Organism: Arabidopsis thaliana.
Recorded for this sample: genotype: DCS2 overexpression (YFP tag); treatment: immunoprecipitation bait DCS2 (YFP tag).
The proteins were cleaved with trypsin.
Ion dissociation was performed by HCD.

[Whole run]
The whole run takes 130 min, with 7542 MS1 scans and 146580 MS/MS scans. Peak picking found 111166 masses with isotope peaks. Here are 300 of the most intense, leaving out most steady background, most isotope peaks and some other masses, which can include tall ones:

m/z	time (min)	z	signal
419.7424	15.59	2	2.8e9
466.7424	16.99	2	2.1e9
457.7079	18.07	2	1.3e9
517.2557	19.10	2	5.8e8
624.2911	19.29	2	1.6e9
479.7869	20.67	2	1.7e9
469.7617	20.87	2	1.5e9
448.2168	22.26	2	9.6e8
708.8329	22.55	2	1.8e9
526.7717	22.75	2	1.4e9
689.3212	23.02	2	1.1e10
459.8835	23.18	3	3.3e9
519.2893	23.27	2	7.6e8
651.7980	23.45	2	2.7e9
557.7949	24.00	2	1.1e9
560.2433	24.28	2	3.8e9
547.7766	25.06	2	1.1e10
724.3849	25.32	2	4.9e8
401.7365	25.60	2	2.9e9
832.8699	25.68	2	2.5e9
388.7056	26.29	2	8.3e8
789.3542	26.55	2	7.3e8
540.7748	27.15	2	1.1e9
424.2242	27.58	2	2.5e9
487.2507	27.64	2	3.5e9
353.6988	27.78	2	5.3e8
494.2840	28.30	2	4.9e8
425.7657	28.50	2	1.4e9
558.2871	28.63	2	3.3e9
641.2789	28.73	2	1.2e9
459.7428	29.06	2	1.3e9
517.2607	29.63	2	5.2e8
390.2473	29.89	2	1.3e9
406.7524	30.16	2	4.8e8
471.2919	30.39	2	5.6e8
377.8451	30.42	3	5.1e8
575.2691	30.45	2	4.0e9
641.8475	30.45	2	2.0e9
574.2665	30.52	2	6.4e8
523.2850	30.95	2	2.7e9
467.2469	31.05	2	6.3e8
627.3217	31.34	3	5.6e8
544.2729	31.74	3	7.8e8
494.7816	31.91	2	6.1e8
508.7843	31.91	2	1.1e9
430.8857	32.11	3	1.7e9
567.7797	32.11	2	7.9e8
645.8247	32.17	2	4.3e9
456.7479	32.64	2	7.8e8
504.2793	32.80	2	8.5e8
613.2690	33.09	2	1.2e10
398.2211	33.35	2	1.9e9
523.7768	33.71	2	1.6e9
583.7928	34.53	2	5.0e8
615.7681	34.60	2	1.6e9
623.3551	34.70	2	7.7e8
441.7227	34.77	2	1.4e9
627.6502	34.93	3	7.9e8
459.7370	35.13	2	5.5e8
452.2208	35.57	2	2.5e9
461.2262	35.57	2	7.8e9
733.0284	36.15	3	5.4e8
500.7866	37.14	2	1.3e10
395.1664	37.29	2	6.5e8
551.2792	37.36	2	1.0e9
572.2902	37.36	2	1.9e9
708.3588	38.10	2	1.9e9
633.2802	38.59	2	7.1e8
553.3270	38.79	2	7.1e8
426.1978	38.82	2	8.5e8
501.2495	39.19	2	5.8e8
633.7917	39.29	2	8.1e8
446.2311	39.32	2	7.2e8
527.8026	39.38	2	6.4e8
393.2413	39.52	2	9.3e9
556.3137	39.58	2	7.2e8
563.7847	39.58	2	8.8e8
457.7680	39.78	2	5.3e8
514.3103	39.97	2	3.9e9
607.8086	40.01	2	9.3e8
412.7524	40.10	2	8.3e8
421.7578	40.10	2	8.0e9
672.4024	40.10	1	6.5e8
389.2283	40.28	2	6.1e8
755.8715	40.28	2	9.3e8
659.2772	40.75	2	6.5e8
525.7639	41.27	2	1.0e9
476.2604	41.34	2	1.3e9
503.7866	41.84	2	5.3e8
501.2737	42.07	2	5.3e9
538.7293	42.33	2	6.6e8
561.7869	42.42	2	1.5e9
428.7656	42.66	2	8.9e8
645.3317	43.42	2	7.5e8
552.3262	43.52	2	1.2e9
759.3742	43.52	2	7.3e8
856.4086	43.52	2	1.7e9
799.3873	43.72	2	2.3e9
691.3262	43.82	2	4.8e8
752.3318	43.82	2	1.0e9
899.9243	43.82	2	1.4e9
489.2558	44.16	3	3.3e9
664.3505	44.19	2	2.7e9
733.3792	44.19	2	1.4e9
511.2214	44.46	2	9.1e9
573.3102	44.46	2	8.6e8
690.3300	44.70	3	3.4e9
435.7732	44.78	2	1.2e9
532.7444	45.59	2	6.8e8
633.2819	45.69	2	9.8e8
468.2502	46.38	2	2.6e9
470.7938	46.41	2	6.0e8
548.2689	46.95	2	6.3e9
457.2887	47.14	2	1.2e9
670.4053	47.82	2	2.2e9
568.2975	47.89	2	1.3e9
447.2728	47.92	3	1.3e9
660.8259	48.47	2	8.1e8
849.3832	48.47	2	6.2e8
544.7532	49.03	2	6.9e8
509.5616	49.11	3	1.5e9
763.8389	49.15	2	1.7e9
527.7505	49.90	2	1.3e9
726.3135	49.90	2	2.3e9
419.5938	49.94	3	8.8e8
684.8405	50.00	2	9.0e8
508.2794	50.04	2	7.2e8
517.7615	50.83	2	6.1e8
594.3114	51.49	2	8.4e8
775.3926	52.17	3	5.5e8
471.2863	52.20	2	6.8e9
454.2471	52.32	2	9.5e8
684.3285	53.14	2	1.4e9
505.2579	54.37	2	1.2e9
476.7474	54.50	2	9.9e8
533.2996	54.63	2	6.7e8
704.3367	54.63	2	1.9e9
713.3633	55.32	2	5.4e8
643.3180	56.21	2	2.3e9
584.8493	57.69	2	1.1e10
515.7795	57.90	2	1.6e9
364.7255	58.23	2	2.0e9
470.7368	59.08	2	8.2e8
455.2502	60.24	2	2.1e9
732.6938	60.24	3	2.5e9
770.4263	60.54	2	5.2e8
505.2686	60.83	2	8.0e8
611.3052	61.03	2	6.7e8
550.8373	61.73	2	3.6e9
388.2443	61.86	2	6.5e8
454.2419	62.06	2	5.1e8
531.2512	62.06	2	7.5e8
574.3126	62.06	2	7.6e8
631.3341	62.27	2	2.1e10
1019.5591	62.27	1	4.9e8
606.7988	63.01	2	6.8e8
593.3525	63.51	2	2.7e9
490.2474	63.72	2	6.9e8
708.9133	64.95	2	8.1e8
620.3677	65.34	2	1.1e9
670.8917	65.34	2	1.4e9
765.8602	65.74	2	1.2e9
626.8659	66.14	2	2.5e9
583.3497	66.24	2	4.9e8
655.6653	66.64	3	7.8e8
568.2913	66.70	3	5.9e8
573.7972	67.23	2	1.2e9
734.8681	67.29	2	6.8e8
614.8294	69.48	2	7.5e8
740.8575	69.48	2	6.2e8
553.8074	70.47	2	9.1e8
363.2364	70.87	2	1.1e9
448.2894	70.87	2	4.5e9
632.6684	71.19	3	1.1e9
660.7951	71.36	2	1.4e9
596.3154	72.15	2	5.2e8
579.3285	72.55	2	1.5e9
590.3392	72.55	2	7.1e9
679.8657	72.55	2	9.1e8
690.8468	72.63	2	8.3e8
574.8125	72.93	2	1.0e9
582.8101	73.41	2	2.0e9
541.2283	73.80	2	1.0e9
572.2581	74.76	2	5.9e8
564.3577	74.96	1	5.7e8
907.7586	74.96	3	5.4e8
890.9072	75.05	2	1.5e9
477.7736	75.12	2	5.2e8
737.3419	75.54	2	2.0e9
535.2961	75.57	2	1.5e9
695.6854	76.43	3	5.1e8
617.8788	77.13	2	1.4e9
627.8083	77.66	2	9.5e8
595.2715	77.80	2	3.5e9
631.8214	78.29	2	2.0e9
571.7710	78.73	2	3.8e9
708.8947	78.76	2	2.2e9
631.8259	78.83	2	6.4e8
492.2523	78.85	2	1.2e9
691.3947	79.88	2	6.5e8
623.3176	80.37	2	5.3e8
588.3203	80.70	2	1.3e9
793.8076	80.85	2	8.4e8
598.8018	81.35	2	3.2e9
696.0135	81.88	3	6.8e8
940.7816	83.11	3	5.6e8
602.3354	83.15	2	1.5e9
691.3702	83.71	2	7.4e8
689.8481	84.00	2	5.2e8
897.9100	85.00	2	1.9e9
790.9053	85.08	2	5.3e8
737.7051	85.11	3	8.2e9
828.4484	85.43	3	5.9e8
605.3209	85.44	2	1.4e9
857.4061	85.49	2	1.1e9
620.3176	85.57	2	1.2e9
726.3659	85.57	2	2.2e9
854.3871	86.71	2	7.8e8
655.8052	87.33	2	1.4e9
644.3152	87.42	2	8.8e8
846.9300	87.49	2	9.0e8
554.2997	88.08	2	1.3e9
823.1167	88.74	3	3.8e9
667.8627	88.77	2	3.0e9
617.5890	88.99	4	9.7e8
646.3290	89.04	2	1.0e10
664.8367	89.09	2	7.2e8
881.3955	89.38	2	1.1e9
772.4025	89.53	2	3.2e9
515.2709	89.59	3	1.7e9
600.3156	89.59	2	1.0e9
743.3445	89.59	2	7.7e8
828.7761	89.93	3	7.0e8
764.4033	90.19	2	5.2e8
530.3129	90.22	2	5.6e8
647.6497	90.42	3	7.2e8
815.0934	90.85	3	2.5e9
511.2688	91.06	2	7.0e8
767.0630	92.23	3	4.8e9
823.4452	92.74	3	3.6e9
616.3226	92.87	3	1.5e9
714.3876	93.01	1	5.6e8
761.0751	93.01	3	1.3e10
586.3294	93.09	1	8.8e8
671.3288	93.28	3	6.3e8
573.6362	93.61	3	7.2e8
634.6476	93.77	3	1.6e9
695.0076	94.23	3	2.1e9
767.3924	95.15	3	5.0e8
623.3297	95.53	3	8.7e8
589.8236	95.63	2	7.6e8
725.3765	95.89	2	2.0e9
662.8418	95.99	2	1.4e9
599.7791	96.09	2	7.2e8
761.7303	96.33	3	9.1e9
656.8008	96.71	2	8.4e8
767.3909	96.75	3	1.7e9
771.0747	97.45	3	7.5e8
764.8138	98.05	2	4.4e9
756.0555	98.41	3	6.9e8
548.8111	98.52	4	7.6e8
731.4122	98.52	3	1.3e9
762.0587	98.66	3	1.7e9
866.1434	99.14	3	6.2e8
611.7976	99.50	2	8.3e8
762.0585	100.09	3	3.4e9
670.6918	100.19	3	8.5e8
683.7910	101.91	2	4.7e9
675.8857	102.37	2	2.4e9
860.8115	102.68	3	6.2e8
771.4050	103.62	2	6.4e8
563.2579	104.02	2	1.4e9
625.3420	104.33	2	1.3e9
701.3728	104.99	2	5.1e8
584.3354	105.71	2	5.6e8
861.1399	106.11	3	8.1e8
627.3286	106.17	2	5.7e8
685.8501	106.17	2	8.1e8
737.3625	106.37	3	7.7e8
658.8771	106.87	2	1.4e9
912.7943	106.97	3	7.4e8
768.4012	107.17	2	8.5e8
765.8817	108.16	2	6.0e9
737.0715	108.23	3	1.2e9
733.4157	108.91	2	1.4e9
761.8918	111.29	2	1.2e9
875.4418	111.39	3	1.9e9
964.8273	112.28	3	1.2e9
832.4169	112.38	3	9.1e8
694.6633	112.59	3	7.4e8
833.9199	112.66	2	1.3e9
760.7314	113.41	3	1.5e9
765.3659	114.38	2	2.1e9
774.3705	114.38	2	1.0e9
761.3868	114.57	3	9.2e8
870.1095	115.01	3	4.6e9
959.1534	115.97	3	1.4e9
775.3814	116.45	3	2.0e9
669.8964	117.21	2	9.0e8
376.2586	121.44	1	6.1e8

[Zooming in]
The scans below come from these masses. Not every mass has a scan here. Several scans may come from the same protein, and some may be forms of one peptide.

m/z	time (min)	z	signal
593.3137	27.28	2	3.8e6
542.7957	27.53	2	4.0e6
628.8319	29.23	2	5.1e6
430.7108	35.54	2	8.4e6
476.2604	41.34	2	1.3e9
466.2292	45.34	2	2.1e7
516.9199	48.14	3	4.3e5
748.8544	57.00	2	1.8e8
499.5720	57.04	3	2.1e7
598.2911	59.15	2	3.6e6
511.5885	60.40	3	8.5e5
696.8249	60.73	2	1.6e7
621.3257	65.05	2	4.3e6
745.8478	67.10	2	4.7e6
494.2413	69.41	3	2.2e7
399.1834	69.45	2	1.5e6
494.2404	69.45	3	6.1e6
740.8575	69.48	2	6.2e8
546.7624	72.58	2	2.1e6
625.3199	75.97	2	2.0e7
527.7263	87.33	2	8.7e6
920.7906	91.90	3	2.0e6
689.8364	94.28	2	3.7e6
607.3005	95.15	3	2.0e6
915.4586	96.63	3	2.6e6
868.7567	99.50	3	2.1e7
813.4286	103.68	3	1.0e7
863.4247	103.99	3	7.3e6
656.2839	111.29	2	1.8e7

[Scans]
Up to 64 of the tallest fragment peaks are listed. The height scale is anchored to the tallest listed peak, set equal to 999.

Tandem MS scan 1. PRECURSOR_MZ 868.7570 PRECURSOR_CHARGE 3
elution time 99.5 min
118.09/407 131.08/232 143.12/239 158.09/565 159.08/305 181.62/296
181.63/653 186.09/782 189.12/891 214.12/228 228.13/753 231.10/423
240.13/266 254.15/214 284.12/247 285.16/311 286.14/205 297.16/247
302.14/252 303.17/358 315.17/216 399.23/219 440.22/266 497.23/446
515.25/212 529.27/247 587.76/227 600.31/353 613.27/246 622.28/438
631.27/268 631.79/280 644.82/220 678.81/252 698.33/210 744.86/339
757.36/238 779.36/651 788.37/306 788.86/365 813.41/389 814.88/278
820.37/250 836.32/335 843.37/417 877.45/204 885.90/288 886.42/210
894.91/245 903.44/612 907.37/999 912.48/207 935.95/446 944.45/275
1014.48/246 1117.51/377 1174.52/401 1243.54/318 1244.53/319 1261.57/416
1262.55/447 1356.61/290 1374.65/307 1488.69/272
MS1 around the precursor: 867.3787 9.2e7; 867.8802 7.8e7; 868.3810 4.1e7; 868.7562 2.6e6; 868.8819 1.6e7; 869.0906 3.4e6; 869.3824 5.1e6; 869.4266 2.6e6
Candidate: SAEYM[Oxidation]THAPLGSLNSVGGVATEINAV [firm, 99%]
Protein: Photosystem II CP43 reaction center protein (psbC, P56778)
Annotation:
- 118.09: y1
- 131.08: a2
- 158.09: int NA-CO
- 159.08: b2
- 186.09: int NA
- 189.12: y2
- 214.12: int VGG
- 228.13: int LN
- 231.10: int TE
- 284.12: int ATE-H2O
- 285.16: y3-H2O
- 286.14: y3-NH3
- 297.16: int SLN-H2O
- 302.14: int ATE
- 303.17: y3
- 315.17: int SLN
- 399.23: y4-NH3
- 587.76: b11²⁺
- 622.28: b12-H2O²⁺
- 631.27: b12²⁺
- 678.81: b13-H2O²⁺
- 744.86: b14²⁺
- 779.36: b15-H2O²⁺
- 788.37: b15²⁺
- 836.32: b7
- 885.90: b18-H2O²⁺
- 894.91: b18²⁺
- 907.37: b8
- 912.48: y10-H2O
- 935.95: b19-NH3²⁺
- 944.45: b19²⁺
- 1117.51: b10
- 1174.52: b11
- 1243.54: b12-H2O
- 1244.53: b12-H2O iso1
- 1261.57: b12
- 1356.61: b13-H2O
- 1374.65: b13
- 1488.69: b14

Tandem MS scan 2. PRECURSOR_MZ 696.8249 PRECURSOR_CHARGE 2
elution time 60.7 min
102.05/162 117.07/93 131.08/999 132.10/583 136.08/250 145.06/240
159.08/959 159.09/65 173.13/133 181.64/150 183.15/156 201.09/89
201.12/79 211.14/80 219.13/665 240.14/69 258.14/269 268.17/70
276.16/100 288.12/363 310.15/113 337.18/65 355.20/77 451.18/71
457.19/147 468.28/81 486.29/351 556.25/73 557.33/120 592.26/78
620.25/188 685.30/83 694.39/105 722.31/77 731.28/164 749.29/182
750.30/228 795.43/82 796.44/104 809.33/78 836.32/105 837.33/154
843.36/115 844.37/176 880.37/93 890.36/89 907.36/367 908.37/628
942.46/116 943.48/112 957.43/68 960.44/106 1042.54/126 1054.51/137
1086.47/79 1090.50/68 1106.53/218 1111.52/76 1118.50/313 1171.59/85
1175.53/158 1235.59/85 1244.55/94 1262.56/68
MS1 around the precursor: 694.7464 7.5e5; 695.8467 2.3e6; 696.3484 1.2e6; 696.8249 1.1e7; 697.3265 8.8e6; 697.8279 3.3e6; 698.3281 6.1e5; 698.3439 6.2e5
Against scan 1, this peptide measures about 1211.61 Da lighter. Recurring here: that scan's b2, b7 and b8.
Candidate: SAEYM[Oxidation]THAPLGSL [firm, 99%]
Protein: Photosystem II CP43 reaction center protein (psbC, P56778)
Annotation:
- 102.05: Imm-E
- 117.07: int GS-CO
- 131.08: a2
- 132.10: y1
- 136.08: Imm-Y
- 145.06: int GS
- 159.08: b2
- 183.15: int PL-CO
- 201.09: int AE
- 201.12: y2-H2O
- 211.14: int PL
- 219.13: y2
- 258.14: y3-H2O
- 268.17: int PLG
- 276.16: y3
- 288.12: b3
- 310.15: int THA
- 355.20: int PLGS
- 451.18: b4
- 457.19: int M[Oxidation]THA
- 468.28: y5-H2O
- 486.29: y5
- 557.33: y6
- 694.39: y7
- 795.43: y8
- 836.32: b7
- 843.36: b8-CH4SO
- 907.36: b8
- 942.46: y9

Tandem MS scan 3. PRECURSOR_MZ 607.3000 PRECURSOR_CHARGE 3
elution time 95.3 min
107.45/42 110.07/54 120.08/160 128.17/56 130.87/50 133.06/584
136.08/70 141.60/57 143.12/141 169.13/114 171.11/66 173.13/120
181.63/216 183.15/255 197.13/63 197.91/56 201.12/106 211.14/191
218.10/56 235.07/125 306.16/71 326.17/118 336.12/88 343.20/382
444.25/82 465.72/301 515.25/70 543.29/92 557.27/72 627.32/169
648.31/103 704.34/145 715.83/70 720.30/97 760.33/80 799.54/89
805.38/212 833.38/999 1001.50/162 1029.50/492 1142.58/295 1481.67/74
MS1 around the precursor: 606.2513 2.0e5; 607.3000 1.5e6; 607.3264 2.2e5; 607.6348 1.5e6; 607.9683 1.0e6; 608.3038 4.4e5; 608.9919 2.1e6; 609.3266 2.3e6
Candidate: GIDRDFEPVLSM[Oxidation]TPLN [firm, 99%]
Protein: Photosystem II CP43 reaction center protein (psbC, P56778)
Annotation:
- 120.08: Imm-F
- 133.06: y1
- 143.12: a2
- 169.13: int PV-CO
- 171.11: b2
- 173.13: int LS-CO
- 183.15: int PL-CO
- 197.13: int PV
- 201.12: int LS
- 211.14: int PL
- 235.07: int SM[Oxidation]
- 326.17: y3-NH3
- 336.12: int SM[Oxidation]T
- 343.20: y3
- 444.25: y4
- 465.72: b8²⁺
- 515.25: b9²⁺
- 557.27: b5
- 704.34: b6
- 805.38: a7
- 833.38: b7
- 1029.50: b9
- 1142.58: b10

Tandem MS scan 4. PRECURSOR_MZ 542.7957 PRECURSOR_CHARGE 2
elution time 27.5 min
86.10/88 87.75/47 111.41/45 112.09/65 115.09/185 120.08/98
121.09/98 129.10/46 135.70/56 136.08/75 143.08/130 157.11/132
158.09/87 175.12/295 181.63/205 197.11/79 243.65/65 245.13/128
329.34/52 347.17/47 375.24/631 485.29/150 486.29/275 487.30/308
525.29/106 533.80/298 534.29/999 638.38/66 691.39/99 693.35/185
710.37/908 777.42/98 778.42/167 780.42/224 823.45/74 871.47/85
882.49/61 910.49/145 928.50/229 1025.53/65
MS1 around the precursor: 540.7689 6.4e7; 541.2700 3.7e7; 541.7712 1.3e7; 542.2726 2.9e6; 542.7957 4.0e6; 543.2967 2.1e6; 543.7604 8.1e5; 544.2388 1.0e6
Candidate: RGPNGLDLSR [firm, 99%]
Protein: Photosystem II CP43 reaction center protein (psbC, P56778)
Annotation:
- 86.10: Imm-L/I
- 112.09: Imm-R-NH3
- 157.11: y1-H2O
- 158.09: y1-NH3
- 175.12: y1
- 197.11: b2-NH3
- 245.13: y2-NH3
- 347.17: b7-NH3²⁺
- 375.24: y3
- 533.80: prec-H2O²⁺
- 534.29: prec-NH3²⁺
- 710.37: b7
- 823.45: b8
- 871.47: y8
- 882.49: a9
- 910.49: b9
- 928.50: y9

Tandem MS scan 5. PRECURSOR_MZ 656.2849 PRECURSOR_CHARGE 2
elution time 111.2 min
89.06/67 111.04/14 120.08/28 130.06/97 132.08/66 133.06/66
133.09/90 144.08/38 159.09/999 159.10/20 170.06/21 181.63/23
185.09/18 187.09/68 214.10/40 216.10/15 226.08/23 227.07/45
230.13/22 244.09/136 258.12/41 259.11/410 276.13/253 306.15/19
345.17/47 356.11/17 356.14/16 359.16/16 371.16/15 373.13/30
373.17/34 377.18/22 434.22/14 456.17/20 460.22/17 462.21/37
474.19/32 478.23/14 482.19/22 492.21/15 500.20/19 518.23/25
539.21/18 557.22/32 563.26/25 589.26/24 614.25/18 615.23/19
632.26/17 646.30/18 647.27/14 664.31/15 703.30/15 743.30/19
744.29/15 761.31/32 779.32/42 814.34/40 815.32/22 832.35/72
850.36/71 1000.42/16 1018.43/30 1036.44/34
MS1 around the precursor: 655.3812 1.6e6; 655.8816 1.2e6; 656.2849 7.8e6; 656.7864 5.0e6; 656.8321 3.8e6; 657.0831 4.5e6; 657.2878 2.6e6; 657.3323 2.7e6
Candidate: DQETTGFAWWA [firm, 99%]
Protein: Photosystem II CP43 reaction center protein (psbC, P56778)
Annotation:
- 120.08: Imm-F
- 159.09: Imm-W
- 216.10: a2
- 226.08: b2-H2O
- 227.07: b2-NH3
- 244.09: b2
- 258.12: y2-H2O
- 276.13: y2
- 306.15: int TGF
- 356.11: b3-NH3
- 373.13: b3
- 377.18: int TGFA
- 456.17: b4-H2O
- 462.21: y3
- 474.19: b4
- 557.22: b5-H2O
- 614.25: b6-H2O
- 615.23: b6-NH3
- 632.26: b6
- 761.31: b7-H2O
- 779.32: b7
- 832.35: b8-H2O
- 850.36: b8
- 1018.43: b9-H2O
- 1036.44: b9

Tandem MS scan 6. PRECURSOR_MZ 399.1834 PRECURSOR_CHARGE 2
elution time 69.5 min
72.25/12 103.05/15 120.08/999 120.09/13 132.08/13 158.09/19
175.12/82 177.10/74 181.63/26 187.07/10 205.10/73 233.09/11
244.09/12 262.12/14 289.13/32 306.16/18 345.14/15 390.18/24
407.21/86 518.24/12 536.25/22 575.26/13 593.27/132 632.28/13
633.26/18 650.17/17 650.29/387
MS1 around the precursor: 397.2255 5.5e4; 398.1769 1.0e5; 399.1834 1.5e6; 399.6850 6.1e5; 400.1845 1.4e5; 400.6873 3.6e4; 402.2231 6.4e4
Candidate: FGGETMR [firm, 99%]
Protein: Photosystem II CP43 reaction center protein (psbC, P56778)
Annotation:
- 120.08: Imm-F
- 158.09: y1-NH3
- 175.12: y1
- 177.10: a2
- 187.07: int GE
- 205.10: b2
- 233.09: int TM
- 244.09: int GGE
- 262.12: b3
- 289.13: y2-NH3
- 306.16: y2
- 345.14: int GGET
- 390.18: prec-H2O²⁺
- 407.21: y3
- 518.24: y4-H2O
- 536.25: y4
- 575.26: y5-H2O
- 593.27: y5
- 632.28: y6-H2O
- 633.26: y6-NH3
- 650.29: y6

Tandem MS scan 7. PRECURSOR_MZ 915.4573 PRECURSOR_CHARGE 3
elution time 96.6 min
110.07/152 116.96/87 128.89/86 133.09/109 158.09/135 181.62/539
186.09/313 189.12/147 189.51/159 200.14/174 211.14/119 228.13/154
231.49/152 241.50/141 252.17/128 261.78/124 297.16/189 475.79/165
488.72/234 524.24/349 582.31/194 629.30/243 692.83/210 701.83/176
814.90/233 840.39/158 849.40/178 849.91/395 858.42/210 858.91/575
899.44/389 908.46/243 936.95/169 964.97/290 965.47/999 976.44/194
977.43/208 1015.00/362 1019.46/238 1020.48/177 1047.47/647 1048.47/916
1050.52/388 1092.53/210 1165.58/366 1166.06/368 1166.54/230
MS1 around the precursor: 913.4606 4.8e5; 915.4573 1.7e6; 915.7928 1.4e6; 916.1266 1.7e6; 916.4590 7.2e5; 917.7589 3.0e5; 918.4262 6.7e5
Compared with scan 1, the neutral mass is about 140.10 Da heavier. Shared peaks include scan 1's y2. Shifted by that mass, divided by the ion's charge: scan 1's b7 to 976.44 (b8 here), b8 to 1047.47 (b9 here), b14²⁺ to 814.90 (b15²⁺ here), b15²⁺ to 858.42 (b16²⁺ here), b18²⁺ to 964.97 (b19²⁺ here).
Candidate: RSAEYMTHAPLGSLNSVGGVATEINAV [good, 90%]
Protein: Photosystem II CP43 reaction center protein (psbC, P56778)
Annotation:
- 110.07: Imm-H
- 158.09: b3²⁺
- 189.12: y2
- 228.13: int GVA
- 488.72: b8²⁺
- 524.24: b9²⁺
- 629.30: b11²⁺
- 692.83: b13-NH3²⁺
- 814.90: b15²⁺
- 849.40: b16-H2O²⁺
- 849.91: b16-NH3²⁺
- 858.42: b16²⁺
- 899.44: b17-NH3²⁺
- 964.97: b19²⁺
- 976.44: b8
- 1047.47: b9

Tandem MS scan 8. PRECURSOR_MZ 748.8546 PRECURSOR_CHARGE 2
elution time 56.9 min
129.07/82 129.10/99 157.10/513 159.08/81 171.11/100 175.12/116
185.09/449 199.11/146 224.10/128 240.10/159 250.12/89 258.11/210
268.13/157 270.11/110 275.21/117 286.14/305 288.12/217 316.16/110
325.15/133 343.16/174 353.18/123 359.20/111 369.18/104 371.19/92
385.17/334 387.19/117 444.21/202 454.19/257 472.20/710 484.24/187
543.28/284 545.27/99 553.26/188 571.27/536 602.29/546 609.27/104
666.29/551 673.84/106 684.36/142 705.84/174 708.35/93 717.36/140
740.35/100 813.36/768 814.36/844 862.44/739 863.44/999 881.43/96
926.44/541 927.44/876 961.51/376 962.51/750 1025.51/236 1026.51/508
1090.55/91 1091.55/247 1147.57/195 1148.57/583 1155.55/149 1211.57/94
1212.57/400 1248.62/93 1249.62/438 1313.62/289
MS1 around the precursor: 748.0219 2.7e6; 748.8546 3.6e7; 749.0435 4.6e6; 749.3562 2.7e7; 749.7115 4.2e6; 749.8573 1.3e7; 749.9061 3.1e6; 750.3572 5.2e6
Candidate: SPTGEVIFGGETM[Oxidation]R [firm, 99%]
Protein: Photosystem II CP43 reaction center protein (psbC, P56778)
Annotation:
- 157.10: a2
- 175.12: y1
- 185.09: b2
- 268.13: b3-H2O
- 270.11: int TGE-H2O
- 286.14: b3
- 288.12: int TGE
- 325.15: b4-H2O
- 343.16: b4
- 359.20: y3-CH4SO
- 385.17: int PTGE
- 387.19: int TGEV
- 444.21: a5
- 454.19: b5-H2O
- 472.20: b5
- 484.24: int PTGEV
- 543.28: a6
- 545.27: y5-CH4SO
- 553.26: b6-H2O
- 571.27: b6
- 602.29: y6-CH4SO
- 609.27: y5
- 666.29: y6
- 684.36: b7
- 813.36: y7
- 862.44: y8-CH4SO
- 926.44: y8
- 961.51: y9-CH4SO
- 1025.51: y9
- 1090.55: y10-CH4SO
- 1147.57: y11-CH4SO
- 1211.57: y11
- 1248.62: y12-CH4SO

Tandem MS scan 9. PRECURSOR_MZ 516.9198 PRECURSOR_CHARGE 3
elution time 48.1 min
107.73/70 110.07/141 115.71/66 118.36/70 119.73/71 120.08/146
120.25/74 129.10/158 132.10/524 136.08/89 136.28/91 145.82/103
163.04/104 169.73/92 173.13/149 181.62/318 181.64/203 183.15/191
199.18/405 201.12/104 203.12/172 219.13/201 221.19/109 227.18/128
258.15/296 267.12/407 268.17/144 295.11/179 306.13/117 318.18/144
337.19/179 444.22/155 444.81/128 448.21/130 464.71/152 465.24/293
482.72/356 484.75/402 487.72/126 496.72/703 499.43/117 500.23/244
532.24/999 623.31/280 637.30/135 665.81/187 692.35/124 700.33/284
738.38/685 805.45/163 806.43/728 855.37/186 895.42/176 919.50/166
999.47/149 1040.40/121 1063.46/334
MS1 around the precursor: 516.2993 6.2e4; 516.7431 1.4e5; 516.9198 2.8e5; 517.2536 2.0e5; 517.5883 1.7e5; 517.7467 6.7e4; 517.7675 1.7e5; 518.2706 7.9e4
Relative to scan 2, this peptide measures about 156.10 Da heavier. Recurring here: that scan's y1 and y2. Moved by the same mass: that scan's b3 to 444.22 (b4 here), b8 to 1063.46 (b9 here).
Candidate: RSAEYM[Oxidation]THAPLGSL [firm, 99%]
Protein: Photosystem II CP43 reaction center protein (psbC, P56778)
Annotation:
- 110.07: Imm-H
- 132.10: y1
- 136.08: Imm-Y
- 201.12: y2-H2O
- 219.13: y2
- 258.15: y3-H2O
- 268.17: int PLG
- 444.22: b4
- 487.72: b8-H2O²⁺
- 496.72: b8²⁺
- 532.24: b9²⁺
- 637.30: b11²⁺
- 665.81: b12²⁺
- 700.33: b13-H2O²⁺
- 855.37: b7
- 1063.46: b9

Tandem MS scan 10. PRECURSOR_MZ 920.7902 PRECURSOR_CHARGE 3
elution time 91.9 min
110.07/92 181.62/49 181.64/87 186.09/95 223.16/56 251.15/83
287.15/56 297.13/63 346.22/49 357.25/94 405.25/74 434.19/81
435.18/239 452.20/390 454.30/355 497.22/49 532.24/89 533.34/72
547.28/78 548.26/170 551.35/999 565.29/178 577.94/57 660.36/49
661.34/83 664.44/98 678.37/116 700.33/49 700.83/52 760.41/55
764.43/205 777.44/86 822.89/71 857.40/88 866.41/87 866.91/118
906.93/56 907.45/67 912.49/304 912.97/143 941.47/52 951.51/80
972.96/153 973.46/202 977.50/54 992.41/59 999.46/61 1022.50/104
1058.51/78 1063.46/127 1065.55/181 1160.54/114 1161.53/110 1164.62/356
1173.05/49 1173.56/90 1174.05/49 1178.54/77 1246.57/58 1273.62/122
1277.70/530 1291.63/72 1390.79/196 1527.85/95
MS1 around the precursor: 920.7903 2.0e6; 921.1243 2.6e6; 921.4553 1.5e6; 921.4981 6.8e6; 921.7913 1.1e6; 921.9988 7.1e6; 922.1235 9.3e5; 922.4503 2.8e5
Against scan 7, this peptide measures about 16.00 Da heavier. Shifted by that mass, divided by the ion's charge: scan 7's b8 to 992.41, b9 to 1063.46, b9²⁺ to 532.24, b15²⁺ to 822.89, b16²⁺ to 866.41.
Candidate: RSAEYM[Oxidation]THAPLGSLNSVGGVATEINAV [good, 85%] or another sequence or form [speculative, 15%]
Protein: Photosystem II CP43 reaction center protein (psbC, P56778)
Annotation:
- 110.07: Imm-H
- 532.24: b9²⁺
- 700.33: b13-H2O²⁺
- 700.83: b13-NH3²⁺
- 822.89: b15²⁺
- 857.40: b16-H2O²⁺
- 866.41: b16²⁺
- 866.91: b16²⁺ iso1
- 906.93: b17-H2O²⁺
- 907.45: b17-NH3²⁺
- 912.49: y10-H2O
- 972.96: b19²⁺
- 973.46: b19²⁺ iso1
- 992.41: b8
- 999.46: b9-CH4SO
- 1022.50: b20²⁺
- 1063.46: b9
- 1173.05: b23²⁺
- 1173.56: b23²⁺ iso1
- 1273.62: b11

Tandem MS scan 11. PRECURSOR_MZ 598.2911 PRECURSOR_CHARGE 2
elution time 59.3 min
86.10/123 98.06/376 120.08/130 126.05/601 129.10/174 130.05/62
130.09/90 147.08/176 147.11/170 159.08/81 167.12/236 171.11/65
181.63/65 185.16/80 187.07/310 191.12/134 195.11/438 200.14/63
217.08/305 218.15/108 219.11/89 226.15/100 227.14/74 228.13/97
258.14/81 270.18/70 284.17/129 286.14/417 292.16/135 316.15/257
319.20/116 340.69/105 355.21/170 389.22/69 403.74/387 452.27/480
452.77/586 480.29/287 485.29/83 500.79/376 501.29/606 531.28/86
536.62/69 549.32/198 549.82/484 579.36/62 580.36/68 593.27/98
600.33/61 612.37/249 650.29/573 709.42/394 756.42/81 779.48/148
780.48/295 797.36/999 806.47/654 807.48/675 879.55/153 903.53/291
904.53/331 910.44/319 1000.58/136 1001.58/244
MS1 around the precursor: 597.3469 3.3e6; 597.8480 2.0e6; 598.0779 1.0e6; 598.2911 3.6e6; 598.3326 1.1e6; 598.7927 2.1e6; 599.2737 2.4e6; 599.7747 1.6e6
Candidate: GEVIFGGETMR [firm, 99%]
Protein: Photosystem II CP43 reaction center protein (psbC, P56778)
Annotation:
- 86.10: Imm-L/I
- 120.08: Imm-F
- 159.08: a2
- 187.07: b2
- 258.14: a3
- 286.14: b3
- 593.27: y5
- 650.29: y6
- 797.36: y7
- 910.44: y8

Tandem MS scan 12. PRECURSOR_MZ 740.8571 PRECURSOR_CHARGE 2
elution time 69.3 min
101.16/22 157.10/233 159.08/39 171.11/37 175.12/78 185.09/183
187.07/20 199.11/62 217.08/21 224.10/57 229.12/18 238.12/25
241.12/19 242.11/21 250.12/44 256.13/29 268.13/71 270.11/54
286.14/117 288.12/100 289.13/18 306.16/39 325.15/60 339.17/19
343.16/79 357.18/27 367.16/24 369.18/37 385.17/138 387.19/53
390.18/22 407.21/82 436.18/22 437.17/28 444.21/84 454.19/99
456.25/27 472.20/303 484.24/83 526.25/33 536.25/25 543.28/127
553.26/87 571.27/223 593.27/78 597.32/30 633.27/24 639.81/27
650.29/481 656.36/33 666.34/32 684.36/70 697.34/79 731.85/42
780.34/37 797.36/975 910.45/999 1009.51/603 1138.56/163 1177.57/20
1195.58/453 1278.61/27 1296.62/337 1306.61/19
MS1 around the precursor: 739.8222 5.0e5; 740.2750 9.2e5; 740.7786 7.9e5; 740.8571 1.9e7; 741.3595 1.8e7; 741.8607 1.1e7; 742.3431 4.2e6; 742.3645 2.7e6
Compared with scan 8, the neutral mass is about 16.00 Da lighter. Shared peaks include that scan's b2, b3, b4, b5, b6, b7 and y1. Moved by the same mass: scan 8's y5 to 593.27, y6 to 650.29, y7 to 797.36, y8 to 910.45, y9 to 1009.51.
Candidate: SPTGEVIFGGETMR [firm, 99%]
Protein: Photosystem II CP43 reaction center protein (psbC, P56778)
Annotation:
- 157.10: a2
- 159.08: int TG
- 171.11: int PT-CO
- 175.12: y1
- 185.09: b2
- 187.07: int GE
- 199.11: int PT
- 229.12: int EV
- 238.12: int PTG-H2O
- 256.13: int PTG
- 268.13: b3-H2O
- 270.11: int TGE-H2O
- 286.14: b3
- 288.12: int TGE
- 289.13: y2-NH3
- 306.16: y2
- 325.15: b4-H2O
- 343.16: b4
- 385.17: int PTGE
- 387.19: int TGEV
- 390.18: y3-NH3
- 407.21: y3
- 444.21: a5
- 454.19: b5-H2O
- 472.20: b5
- 484.24: int PTGEV
- 536.25: y4
- 543.28: a6
- 553.26: b6-H2O
- 571.27: b6
- 593.27: y5
- 597.32: int PTGEVI
- 633.27: y6-NH3
- 639.81: y12-H2O²⁺
- 650.29: y6
- 656.36: a7
- 666.34: b7-H2O
- 684.36: b7
- 697.34: y13²⁺
- 731.85: prec-H2O²⁺
- 780.34: y7-NH3
- 797.36: y7
- 910.45: y8
- 1009.51: y9
- 1138.56: y10
- 1177.57: y11-H2O
- 1195.58: y11
- 1278.61: y12-H2O
- 1296.62: y12
- 1306.61: b13

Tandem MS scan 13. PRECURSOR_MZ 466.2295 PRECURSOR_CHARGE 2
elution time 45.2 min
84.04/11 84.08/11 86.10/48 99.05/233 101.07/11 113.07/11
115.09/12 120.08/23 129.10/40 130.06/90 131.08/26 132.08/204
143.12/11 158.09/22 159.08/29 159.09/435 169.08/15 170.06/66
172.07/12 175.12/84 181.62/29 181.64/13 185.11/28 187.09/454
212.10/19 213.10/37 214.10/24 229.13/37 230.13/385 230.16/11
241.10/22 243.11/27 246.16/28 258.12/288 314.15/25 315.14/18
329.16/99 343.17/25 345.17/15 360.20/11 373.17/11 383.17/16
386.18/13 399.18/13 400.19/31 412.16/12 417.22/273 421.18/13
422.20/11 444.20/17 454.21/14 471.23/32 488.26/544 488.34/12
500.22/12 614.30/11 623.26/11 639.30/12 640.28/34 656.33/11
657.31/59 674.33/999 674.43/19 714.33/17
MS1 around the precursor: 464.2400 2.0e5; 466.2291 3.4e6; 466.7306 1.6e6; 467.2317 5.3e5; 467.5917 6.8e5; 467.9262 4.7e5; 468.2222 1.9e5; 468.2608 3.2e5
Candidate: AWWAGNAR [firm, 99%]
Protein: Photosystem II CP43 reaction center protein (psbC, P56778)
Annotation:
- 158.09: y1-NH3
- 159.09: Imm-W
- 172.07: int GN
- 175.12: y1
- 229.13: y2-NH3
- 230.13: a2
- 243.11: int AGN
- 246.16: y2
- 258.12: b2
- 314.15: int AGNA
- 315.14: int WAG
- 329.16: y6-NH3²⁺
- 343.17: y3-NH3
- 345.17: int WW-CO
- 360.20: y3
- 373.17: int WW
- 400.19: y4-NH3
- 417.22: y4
- 422.20: y7-NH3²⁺
- 444.20: b3
- 471.23: y5-NH3
- 488.26: y5
- 657.31: y6-NH3
- 674.33: y6

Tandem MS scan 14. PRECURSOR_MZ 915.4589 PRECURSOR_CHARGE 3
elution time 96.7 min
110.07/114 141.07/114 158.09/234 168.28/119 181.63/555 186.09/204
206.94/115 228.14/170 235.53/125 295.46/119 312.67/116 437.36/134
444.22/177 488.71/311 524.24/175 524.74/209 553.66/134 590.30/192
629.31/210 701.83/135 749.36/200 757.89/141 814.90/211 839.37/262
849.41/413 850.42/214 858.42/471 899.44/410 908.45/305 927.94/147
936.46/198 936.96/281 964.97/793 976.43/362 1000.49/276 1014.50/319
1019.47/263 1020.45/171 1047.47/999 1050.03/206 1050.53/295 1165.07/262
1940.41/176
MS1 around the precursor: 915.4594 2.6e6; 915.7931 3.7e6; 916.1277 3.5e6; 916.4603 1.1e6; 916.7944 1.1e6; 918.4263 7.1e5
Same precursor as scan 7 and at about the same time. The peaks in common include that scan's b8, b8²⁺, b9, b9²⁺, b11²⁺, b15²⁺, b16²⁺ and b19²⁺.
Candidate: RSAEYMTHAPLGSLNSVGGVATEINAV [firm, 99%]
Protein: Photosystem II CP43 reaction center protein (psbC, P56778)
Annotation:
- 110.07: Imm-H
- 158.09: b3²⁺
- 186.09: int NA
- 228.14: int LN
- 444.22: b4
- 488.71: b8²⁺
- 524.24: b9²⁺
- 524.74: b9²⁺ iso1
- 629.31: b11²⁺
- 749.36: b14-NH3²⁺
- 757.89: b14²⁺
- 814.90: b15²⁺
- 839.37: b7
- 849.41: b16-H2O²⁺
- 858.42: b16²⁺
- 899.44: b17-NH3²⁺
- 927.94: b18-NH3²⁺
- 936.46: b18²⁺
- 936.96: b18²⁺ iso1
- 964.97: b19²⁺
- 976.43: b8
- 1014.50: b20²⁺
- 1019.47: a9
- 1047.47: b9
- 1050.03: b21²⁺
- 1050.53: b21²⁺ iso1
- 1165.07: b23²⁺

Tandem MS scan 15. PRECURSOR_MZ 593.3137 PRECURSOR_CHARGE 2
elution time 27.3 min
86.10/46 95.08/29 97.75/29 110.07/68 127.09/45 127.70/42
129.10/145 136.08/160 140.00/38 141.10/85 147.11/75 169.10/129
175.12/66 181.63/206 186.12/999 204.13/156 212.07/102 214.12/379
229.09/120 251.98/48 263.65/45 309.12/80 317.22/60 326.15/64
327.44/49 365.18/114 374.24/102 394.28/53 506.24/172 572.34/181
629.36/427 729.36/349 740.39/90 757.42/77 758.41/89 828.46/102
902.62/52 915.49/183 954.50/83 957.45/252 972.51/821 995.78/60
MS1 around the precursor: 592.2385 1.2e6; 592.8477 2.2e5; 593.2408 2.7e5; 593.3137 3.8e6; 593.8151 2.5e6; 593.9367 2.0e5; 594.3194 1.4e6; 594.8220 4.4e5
Candidate: NVGSAQGPTGLGK [firm, 99%]
Protein: Photosystem II CP43 reaction center protein (psbC, P56778)
Annotation:
- 86.10: Imm-L/I
- 129.10: y1-H2O
- 147.11: y1
- 186.12: a2
- 204.13: y2
- 214.12: b2
- 317.22: y3
- 374.24: y4
- 572.34: y6
- 629.36: y7
- 740.39: y8-NH3
- 757.42: y8
- 828.46: y9
- 915.49: y10
- 954.50: y11-H2O
- 972.51: y11

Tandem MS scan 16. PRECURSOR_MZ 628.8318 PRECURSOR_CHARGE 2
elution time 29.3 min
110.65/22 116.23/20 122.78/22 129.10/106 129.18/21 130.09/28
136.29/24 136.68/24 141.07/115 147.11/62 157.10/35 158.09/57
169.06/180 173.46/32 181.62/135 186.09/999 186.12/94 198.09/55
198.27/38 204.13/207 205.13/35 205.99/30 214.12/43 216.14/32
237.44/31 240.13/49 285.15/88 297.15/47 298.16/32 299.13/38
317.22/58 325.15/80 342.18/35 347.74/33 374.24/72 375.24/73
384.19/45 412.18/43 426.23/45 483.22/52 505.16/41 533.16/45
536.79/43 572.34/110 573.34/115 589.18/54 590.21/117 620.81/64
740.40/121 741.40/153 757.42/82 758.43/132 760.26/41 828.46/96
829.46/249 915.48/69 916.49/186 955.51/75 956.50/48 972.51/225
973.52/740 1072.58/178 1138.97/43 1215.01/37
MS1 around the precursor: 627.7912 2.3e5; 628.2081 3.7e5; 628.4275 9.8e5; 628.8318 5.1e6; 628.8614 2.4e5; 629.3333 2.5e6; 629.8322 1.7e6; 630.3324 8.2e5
Against scan 15, the neutral mass is about 71.04 Da heavier. Shared peaks include that scan's y1, y2, y3, y4, y6, y8, y9 and y11. Moved by the same mass: scan 15's b2 to 285.15 (b3 here).
Candidate: ANVGSAQGPTGLGK [firm, 99%]
Protein: Photosystem II CP43 reaction center protein (psbC, P56778)
Annotation:
- 129.10: y1-H2O
- 130.09: y1-NH3
- 147.11: y1
- 157.10: int VG
- 158.09: a2
- 169.06: b2-NH3
- 186.09: b2
- 186.12: y2-H2O
- 204.13: y2
- 214.12: int NV
- 285.15: b3
- 317.22: y3
- 325.15: b4-NH3
- 342.18: b4
- 374.24: y4
- 412.18: b5-NH3
- 426.23: int PTGLG
- 572.34: y6
- 740.40: y8-NH3
- 757.42: y8
- 828.46: y9
- 972.51: y11

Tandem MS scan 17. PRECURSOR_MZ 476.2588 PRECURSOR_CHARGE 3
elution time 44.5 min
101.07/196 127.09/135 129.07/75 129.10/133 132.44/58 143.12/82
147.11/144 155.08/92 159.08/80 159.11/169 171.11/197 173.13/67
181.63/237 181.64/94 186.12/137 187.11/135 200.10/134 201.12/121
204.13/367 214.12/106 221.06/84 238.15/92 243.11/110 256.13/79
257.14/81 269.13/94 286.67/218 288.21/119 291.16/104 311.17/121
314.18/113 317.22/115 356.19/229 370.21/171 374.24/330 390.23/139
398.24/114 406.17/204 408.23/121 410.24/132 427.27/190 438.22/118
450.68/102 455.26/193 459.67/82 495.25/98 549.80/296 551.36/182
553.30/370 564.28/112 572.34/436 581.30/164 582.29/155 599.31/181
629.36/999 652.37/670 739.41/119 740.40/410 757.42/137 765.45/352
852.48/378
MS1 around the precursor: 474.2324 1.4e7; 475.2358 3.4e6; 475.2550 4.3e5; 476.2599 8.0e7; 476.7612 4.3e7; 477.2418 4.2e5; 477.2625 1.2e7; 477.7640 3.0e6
Against scan 16, the neutral mass is about 170.11 Da heavier. Shared peaks include scan 16's y1, y2, y3, y4, y6 and y8. Moved by the same mass: scan 16's b2 to 356.19 (b4 here), b3 to 455.26 (b5 here).
Candidate: LGANVGSAQGPTGLGK [firm, 99%]
Protein: Photosystem II CP43 reaction center protein (psbC, P56778)
Annotation:
- 101.07: Imm-Q
- 127.09: int GP-CO
- 129.07: int GA
- 129.10: y1-H2O
- 143.12: a2
- 147.11: y1
- 155.08: int GP
- 159.08: int SA
- 159.11: y3²⁺
- 171.11: b2
- 186.12: y2-H2O
- 187.11: y2-NH3
- 200.10: int AQ
- 204.13: y2
- 214.12: int NV
- 238.15: y5²⁺
- 243.11: int GAN
- 256.13: int GPT
- 286.67: y6²⁺
- 317.22: y3
- 356.19: b4
- 370.21: y8-H2O²⁺
- 374.24: y4
- 455.26: b5
- 495.25: b6-NH3
- 572.34: y6
- 581.30: b7-H2O
- 582.29: b7-NH3
- 599.31: b7
- 629.36: y7
- 739.41: y8-H2O
- 740.40: y8-NH3
- 757.42: y8

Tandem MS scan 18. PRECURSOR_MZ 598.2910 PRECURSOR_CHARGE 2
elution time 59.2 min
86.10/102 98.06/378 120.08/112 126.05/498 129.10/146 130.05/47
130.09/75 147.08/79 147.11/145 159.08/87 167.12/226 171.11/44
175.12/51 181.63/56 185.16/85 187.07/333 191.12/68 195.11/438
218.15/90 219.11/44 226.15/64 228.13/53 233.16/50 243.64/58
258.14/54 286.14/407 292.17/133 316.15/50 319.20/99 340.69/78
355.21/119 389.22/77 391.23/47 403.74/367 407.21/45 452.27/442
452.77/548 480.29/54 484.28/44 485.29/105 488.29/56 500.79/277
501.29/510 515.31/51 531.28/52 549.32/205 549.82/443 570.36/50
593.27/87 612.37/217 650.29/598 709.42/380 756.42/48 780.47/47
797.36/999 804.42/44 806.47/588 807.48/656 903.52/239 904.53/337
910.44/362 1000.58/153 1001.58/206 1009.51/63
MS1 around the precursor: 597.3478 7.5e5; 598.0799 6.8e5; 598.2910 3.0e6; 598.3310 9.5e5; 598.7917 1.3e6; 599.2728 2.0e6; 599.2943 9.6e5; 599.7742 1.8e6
Same precursor as scan 11 and at about the same time. The peaks in common include that scan's b2, b3, y5, y6, y7 and y8.
Candidate: GEVIFGGETMR [firm, 99%]
Protein: Photosystem II CP43 reaction center protein (psbC, P56778)
Annotation:
- 86.10: Imm-L/I
- 120.08: Imm-F
- 159.08: a2
- 175.12: y1
- 187.07: b2
- 258.14: a3
- 286.14: b3
- 407.21: y3
- 593.27: y5
- 650.29: y6
- 797.36: y7
- 910.44: y8
- 1009.51: y9

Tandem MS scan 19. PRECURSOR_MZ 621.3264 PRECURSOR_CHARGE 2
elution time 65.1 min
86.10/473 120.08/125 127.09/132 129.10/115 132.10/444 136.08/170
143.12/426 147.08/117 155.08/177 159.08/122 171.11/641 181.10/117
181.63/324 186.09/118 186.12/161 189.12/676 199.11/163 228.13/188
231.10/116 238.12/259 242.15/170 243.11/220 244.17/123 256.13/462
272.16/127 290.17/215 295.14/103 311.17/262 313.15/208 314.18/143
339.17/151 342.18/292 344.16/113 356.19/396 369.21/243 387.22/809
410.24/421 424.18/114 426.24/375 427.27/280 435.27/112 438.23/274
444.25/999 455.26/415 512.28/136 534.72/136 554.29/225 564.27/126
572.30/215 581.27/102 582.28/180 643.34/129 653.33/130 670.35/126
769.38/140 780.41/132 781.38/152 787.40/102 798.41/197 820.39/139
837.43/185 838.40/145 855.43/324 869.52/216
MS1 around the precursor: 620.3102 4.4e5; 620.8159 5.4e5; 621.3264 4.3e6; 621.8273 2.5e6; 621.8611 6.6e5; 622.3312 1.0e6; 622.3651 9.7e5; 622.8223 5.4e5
Compared with scan 17, this peptide measures about 185.12 Da lighter. Recurring here: scan 17's b2, b4 and b5. Moved by the same mass: that scan's y3 to 132.10 (y1 here), y4 to 189.12 (y2 here), y6 to 387.22 (y4 here), y7 to 444.25 (y5 here), y8 to 572.30 (y6 here).
Candidate: LGANVGSAQGPTGL [firm, 99%]
Protein: Photosystem II CP43 reaction center protein (psbC, P56778)
Annotation:
- 86.10: Imm-L/I
- 127.09: int GP-CO
- 132.10: y1
- 143.12: a2
- 155.08: int GP
- 159.08: int SA
- 171.11: b2
- 181.10: int PT-H2O
- 186.09: int AN
- 189.12: y2
- 199.11: int PT
- 238.12: int GPT-H2O
- 242.15: b3
- 243.11: int GAN
- 256.13: int GPT
- 272.16: y3-H2O
- 290.17: y3
- 313.15: int GPTG
- 339.17: b4-NH3
- 342.18: int GANV
- 344.16: int GSAQ
- 356.19: b4
- 369.21: y4-H2O
- 387.22: y4
- 426.24: y5-H2O
- 427.27: a5
- 438.23: b5-NH3
- 444.25: y5
- 455.26: b5
- 512.28: b6
- 554.29: y6-H2O
- 572.30: y6
- 582.28: b7-NH3
- 643.34: y7
- 653.33: b8-NH3
- 670.35: b8
- 769.38: y9-H2O
- 780.41: b9-H2O
- 781.38: b9-NH3
- 787.40: y9
- 798.41: b9
- 837.43: b10-H2O
- 838.40: b10-NH3
- 855.43: b10

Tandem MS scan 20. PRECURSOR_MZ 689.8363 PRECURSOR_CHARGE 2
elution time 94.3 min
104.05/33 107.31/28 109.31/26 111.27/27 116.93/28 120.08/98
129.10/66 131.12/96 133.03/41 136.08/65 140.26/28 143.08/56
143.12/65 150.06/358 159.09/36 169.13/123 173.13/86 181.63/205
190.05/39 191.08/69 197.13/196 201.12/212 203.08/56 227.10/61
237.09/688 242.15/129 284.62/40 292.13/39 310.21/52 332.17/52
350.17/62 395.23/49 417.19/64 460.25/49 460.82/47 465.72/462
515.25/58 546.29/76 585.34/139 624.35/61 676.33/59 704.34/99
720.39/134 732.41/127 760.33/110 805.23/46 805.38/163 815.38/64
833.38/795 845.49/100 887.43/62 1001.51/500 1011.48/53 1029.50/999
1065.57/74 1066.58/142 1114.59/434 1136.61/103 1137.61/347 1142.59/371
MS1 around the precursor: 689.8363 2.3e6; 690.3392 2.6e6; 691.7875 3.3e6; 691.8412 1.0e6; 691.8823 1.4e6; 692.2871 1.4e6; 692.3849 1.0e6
Compared with scan 3, the neutral mass is about 441.22 Da lighter. Recurring here: scan 3's b6, b7, b8²⁺, b9, b9²⁺ and b10.
Candidate: GIDRDFEPVLSM [firm, 99%]
Protein: Photosystem II CP43 reaction center protein (psbC, P56778)
Annotation:
- 104.05: Imm-M
- 120.08: Imm-F
- 143.12: a2
- 150.06: y1
- 169.13: int PV-CO
- 173.13: int LS-CO
- 197.13: int PV
- 201.12: int LS
- 227.10: int EP
- 237.09: y2
- 310.21: int PVL
- 332.17: y3-H2O
- 350.17: y3
- 417.19: b7²⁺
- 465.72: b8²⁺
- 515.25: b9²⁺
- 546.29: y5
- 704.34: b6
- 805.38: a7
- 815.38: b7-H2O
- 833.38: b7
- 1001.51: a9
- 1011.48: b9-H2O
- 1029.50: b9
- 1114.59: a10
- 1142.59: b10

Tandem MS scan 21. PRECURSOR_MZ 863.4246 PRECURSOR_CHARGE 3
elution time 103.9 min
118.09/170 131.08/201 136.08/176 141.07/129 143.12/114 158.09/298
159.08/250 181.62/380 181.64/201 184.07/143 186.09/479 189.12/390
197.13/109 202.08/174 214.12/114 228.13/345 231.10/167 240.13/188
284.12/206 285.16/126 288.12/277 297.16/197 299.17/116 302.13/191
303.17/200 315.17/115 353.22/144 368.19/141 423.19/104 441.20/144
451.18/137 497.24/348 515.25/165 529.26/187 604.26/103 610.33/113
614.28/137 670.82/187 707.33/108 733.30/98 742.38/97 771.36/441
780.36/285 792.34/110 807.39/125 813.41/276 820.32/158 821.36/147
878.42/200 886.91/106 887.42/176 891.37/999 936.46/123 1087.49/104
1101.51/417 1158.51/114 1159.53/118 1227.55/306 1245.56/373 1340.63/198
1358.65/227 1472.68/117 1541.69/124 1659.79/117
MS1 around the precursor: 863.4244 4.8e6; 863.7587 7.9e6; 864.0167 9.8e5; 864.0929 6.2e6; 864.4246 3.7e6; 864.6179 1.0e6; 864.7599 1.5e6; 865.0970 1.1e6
Relative to scan 1, this peptide measures about 16.00 Da lighter. Recurring here: that scan's b2, y1, y2 and y3. Shifted by that mass: that scan's b7 to 820.32, b8 to 891.37, b10 to 1101.51, b11 to 1158.51, b12 to 1245.56.
Candidate: SAEYMTHAPLGSLNSVGGVATEINAV [firm, 99%]
Protein: Photosystem II CP43 reaction center protein (psbC, P56778)
Annotation:
- 118.09: y1
- 131.08: a2
- 136.08: Imm-Y
- 141.07: b2-H2O
- 158.09: int NA-CO
- 159.08: b2
- 184.07: int NS-H2O
- 186.09: int NA
- 189.12: y2
- 202.08: int NS
- 214.12: int VGG
- 228.13: int LN
- 231.10: int TE
- 284.12: int ATE-H2O
- 285.16: y3-H2O
- 288.12: b3
- 297.16: int SLN-H2O
- 299.17: int INA
- 302.13: int ATE
- 303.17: y3
- 315.17: int SLN
- 423.19: a4
- 451.18: b4
- 614.28: b12-H2O²⁺
- 670.82: b13-H2O²⁺
- 771.36: b15-H2O²⁺
- 780.36: b15²⁺
- 792.34: a7
- 820.32: b7
- 886.91: b18²⁺
- 887.42: b18²⁺ iso1
- 891.37: b8
- 936.46: b19²⁺
- 1101.51: b10
- 1158.51: b11
- 1159.53: b11 iso1
- 1227.55: b12-H2O
- 1245.56: b12
- 1340.63: b13-H2O
- 1358.65: b13
- 1472.68: b14
- 1541.69: b15-H2O

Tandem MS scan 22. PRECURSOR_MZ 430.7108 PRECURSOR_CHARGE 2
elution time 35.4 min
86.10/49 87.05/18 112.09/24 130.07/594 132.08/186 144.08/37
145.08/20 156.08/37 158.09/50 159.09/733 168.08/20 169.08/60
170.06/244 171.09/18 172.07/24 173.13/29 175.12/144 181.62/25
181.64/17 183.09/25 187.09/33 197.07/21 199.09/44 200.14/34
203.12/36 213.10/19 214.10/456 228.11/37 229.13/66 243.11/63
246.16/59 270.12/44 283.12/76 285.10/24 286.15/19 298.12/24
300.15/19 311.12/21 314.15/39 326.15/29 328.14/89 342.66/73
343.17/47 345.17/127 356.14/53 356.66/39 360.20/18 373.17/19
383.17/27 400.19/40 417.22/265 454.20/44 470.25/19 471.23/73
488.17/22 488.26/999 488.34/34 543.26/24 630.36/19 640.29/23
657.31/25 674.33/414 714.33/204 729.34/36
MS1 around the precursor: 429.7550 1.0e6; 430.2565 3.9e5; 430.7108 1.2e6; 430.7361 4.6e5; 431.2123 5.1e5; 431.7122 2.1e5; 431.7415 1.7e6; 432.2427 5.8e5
Relative to scan 13, this peptide measures about 71.04 Da lighter. Recurring here: scan 13's y1, y2, y3, y4, y5 and y6. Moved by the same mass: that scan's b3 to 373.17 (b2 here).
Candidate: WWAGNAR [firm, 99%]
Protein: Photosystem II CP43 reaction center protein (psbC, P56778)
Annotation:
- 87.05: Imm-N
- 112.09: Imm-R-NH3
- 158.09: y1-NH3
- 159.09: Imm-W
- 172.07: int GN
- 175.12: y1
- 229.13: y2-NH3
- 243.11: int AGN
- 246.16: y2
- 314.15: int AGNA
- 343.17: y3-NH3
- 345.17: a2
- 360.20: y3
- 373.17: b2
- 400.19: y4-NH3
- 417.22: y4
- 471.23: y5-NH3
- 488.26: y5
- 657.31: y6-NH3
- 674.33: y6

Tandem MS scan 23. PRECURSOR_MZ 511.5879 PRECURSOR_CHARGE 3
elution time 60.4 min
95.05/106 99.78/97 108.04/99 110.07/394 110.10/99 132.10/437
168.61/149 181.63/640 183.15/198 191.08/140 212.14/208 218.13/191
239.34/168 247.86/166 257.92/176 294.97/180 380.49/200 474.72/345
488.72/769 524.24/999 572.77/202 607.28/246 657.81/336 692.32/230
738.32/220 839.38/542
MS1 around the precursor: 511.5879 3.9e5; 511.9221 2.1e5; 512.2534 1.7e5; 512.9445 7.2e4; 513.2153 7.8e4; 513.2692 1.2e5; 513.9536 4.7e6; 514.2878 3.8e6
Compared with scan 9, the neutral mass is about 16.00 Da lighter. Recurring here: that scan's y1. Moved by the same mass, divided by the ion's charge: scan 9's b7 to 839.38, b8²⁺ to 488.72, b9²⁺ to 524.24, b12²⁺ to 657.81.
Candidate: RSAEYMTHAPLGSL [firm, 99%]
Protein: Photosystem II CP43 reaction center protein (psbC, P56778)
Annotation:
- 110.07: Imm-H
- 132.10: y1
- 488.72: b8²⁺
- 524.24: b9²⁺
- 572.77: b10²⁺
- 607.28: b5
- 657.81: b12²⁺
- 692.32: b13-H2O²⁺
- 738.32: b6
- 839.38: b7

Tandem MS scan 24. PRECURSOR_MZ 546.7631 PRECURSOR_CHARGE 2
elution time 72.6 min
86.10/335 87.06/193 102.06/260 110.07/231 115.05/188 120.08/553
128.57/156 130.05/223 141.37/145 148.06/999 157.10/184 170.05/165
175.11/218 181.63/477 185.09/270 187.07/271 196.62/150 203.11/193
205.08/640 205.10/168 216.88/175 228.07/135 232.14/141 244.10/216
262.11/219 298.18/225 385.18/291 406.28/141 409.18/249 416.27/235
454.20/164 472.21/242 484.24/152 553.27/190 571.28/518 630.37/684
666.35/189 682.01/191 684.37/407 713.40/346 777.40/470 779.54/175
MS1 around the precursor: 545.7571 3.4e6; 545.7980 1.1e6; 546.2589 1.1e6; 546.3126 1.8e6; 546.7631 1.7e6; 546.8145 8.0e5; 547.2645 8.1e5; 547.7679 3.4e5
Against scan 12, this peptide measures about 388.19 Da lighter. The peaks in common include that scan's b2, b5, b6 and b7. Moved by the same mass: scan 12's y4 to 148.06 (y1 here), y5 to 205.08 (y2 here), y6 to 262.11 (y3 here), y7 to 409.18 (y4 here).
Candidate: SPTGEVIFGGE [firm, 99%]
Protein: Photosystem II CP43 reaction center protein (psbC, P56778)
Annotation:
- 86.10: Imm-L/I
- 87.06: int GG-CO
- 102.06: Imm-E
- 115.05: int GG
- 120.08: Imm-F
- 130.05: y1-H2O
- 148.06: y1
- 157.10: a2
- 185.09: b2
- 187.07: y2-H2O
- 205.08: y2
- 244.10: y3-H2O
- 262.11: y3
- 385.18: int PTGE
- 409.18: y4
- 454.20: b5-H2O
- 472.21: b5
- 484.24: int PTGEV
- 553.27: b6-H2O
- 571.28: b6
- 666.35: b7-H2O
- 684.37: b7

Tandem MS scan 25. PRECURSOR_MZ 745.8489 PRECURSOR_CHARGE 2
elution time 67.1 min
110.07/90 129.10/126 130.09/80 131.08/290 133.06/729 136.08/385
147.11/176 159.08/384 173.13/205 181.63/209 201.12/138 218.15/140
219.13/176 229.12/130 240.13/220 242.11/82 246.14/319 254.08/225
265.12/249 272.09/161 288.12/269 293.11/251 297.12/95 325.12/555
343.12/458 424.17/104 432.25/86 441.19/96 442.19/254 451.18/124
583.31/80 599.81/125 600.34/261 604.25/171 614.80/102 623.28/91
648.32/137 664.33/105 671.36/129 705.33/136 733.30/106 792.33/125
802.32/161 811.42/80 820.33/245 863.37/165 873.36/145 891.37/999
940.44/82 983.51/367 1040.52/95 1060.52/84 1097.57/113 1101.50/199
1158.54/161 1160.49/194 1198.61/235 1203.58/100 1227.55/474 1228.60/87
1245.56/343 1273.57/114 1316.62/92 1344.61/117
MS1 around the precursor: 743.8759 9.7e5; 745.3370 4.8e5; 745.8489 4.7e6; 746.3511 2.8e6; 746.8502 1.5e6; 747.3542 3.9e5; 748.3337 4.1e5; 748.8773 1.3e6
Compared with scan 21, this peptide measures about 1097.57 Da lighter. Shared peaks include that scan's b2, b3, b4, b7, b8, b10 and b12.
Candidate: SAEYMTHAPLGSLN [firm, 99%]
Protein: Photosystem II CP43 reaction center protein (psbC, P56778)
Annotation:
- 110.07: Imm-H
- 131.08: a2
- 133.06: y1
- 136.08: Imm-Y
- 159.08: b2
- 173.13: int SL-CO
- 201.12: int SL
- 229.12: y2-NH3
- 246.14: y2
- 265.12: int EY-CO
- 288.12: b3
- 293.11: int EY
- 441.19: int MTHA
- 451.18: b4
- 583.31: y6-NH3
- 600.34: y6
- 623.28: b12²⁺
- 792.33: a7
- 802.32: b7-H2O
- 820.33: b7
- 863.37: a8
- 873.36: b8-H2O
- 891.37: b8
- 1040.52: y10
- 1101.50: b10
- 1203.58: y11
- 1227.55: b12-H2O
- 1245.56: b12

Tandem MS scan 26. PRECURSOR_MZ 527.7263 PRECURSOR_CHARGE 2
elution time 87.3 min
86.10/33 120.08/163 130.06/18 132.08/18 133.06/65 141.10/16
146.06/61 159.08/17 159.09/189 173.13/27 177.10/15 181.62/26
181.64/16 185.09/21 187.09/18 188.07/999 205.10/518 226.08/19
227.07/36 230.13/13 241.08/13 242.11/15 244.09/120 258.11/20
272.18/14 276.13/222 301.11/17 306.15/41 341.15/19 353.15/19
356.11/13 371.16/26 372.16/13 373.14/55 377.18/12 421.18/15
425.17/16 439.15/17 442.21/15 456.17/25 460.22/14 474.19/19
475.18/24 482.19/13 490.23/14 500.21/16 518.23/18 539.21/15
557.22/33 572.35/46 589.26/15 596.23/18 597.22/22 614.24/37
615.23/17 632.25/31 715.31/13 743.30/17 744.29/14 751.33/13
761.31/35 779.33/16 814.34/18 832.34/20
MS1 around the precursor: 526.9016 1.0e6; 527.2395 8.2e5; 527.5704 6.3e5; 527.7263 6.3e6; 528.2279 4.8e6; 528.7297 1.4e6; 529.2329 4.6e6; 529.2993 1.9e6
Against scan 5, the neutral mass is about 257.12 Da lighter. The peaks in common include that scan's b2, b3, b4, b6 and b7. Moved by the same mass: scan 5's y3 to 205.10 (y1 here).
Candidate: DQETTGFAW [firm, 99%]
Protein: Photosystem II CP43 reaction center protein (psbC, P56778)
Annotation:
- 120.08: Imm-F
- 159.08: int TG
- 159.09: Imm-W
- 187.09: y1-H2O
- 205.10: y1
- 226.08: b2-H2O
- 227.07: b2-NH3
- 244.09: b2
- 258.11: int QE
- 276.13: y2
- 306.15: int TGF
- 356.11: b3-NH3
- 373.14: b3
- 377.18: int TGFA
- 456.17: b4-H2O
- 474.19: b4
- 557.22: b5-H2O
- 614.24: b6-H2O
- 615.23: b6-NH3
- 632.25: b6
- 751.33: a7
- 761.31: b7-H2O
- 779.33: b7
- 832.34: b8-H2O

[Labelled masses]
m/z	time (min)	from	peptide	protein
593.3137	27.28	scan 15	NVGSAQGPTGLGK	psbC
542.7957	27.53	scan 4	RGPNGLDLSR	psbC
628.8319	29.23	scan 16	ANVGSAQGPTGLGK	psbC
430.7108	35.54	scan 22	WWAGNAR	psbC
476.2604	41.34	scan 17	LGANVGSAQGPTGLGK	psbC
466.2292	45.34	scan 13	AWWAGNAR	psbC
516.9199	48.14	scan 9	RSAEYM[Oxidation]THAPLGSL	psbC
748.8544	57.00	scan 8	SPTGEVIFGGETM[Oxidation]R	psbC
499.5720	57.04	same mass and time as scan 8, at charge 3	SPTGEVIFGGETM[Oxidation]R	psbC
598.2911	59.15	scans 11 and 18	GEVIFGGETMR	psbC
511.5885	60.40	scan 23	RSAEYMTHAPLGSL	psbC
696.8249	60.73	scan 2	SAEYM[Oxidation]THAPLGSL	psbC
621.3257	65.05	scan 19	LGANVGSAQGPTGL	psbC
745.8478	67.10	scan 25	SAEYMTHAPLGSLN	psbC
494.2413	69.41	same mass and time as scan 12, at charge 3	SPTGEVIFGGETMR	psbC
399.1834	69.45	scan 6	FGGETMR	psbC
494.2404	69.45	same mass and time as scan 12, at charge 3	SPTGEVIFGGETMR	psbC
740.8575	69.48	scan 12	SPTGEVIFGGETMR	psbC
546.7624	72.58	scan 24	SPTGEVIFGGE	psbC
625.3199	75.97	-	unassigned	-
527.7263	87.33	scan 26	DQETTGFAW	psbC
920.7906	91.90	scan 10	RSAEYM[Oxidation]THAPLGSLNSVGGVATEINAV	psbC
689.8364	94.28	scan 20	GIDRDFEPVLSM	psbC
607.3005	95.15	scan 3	GIDRDFEPVLSM[Oxidation]TPLN	psbC
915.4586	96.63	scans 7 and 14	RSAEYMTHAPLGSLNSVGGVATEINAV	psbC
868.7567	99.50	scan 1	SAEYM[Oxidation]THAPLGSLNSVGGVATEINAV	psbC
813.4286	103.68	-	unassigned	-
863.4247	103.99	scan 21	SAEYMTHAPLGSLNSVGGVATEINAV	psbC
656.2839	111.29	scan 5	DQETTGFAWWA	psbC

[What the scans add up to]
- Scans 1, 2, 3, 4, 5, 6, 7, 8, 9, 10, 11, 12, 13, 14, 15, 16, 17, 18, 19, 20, 21, 22, 23, 24, 25 and 26: 20 peptides of Photosystem II CP43 reaction center protein (psbC, P56778). These scans cover residues 27-41, 324-339, 344-357, 370-379, 391-417 and 458-473 of its 473 residues.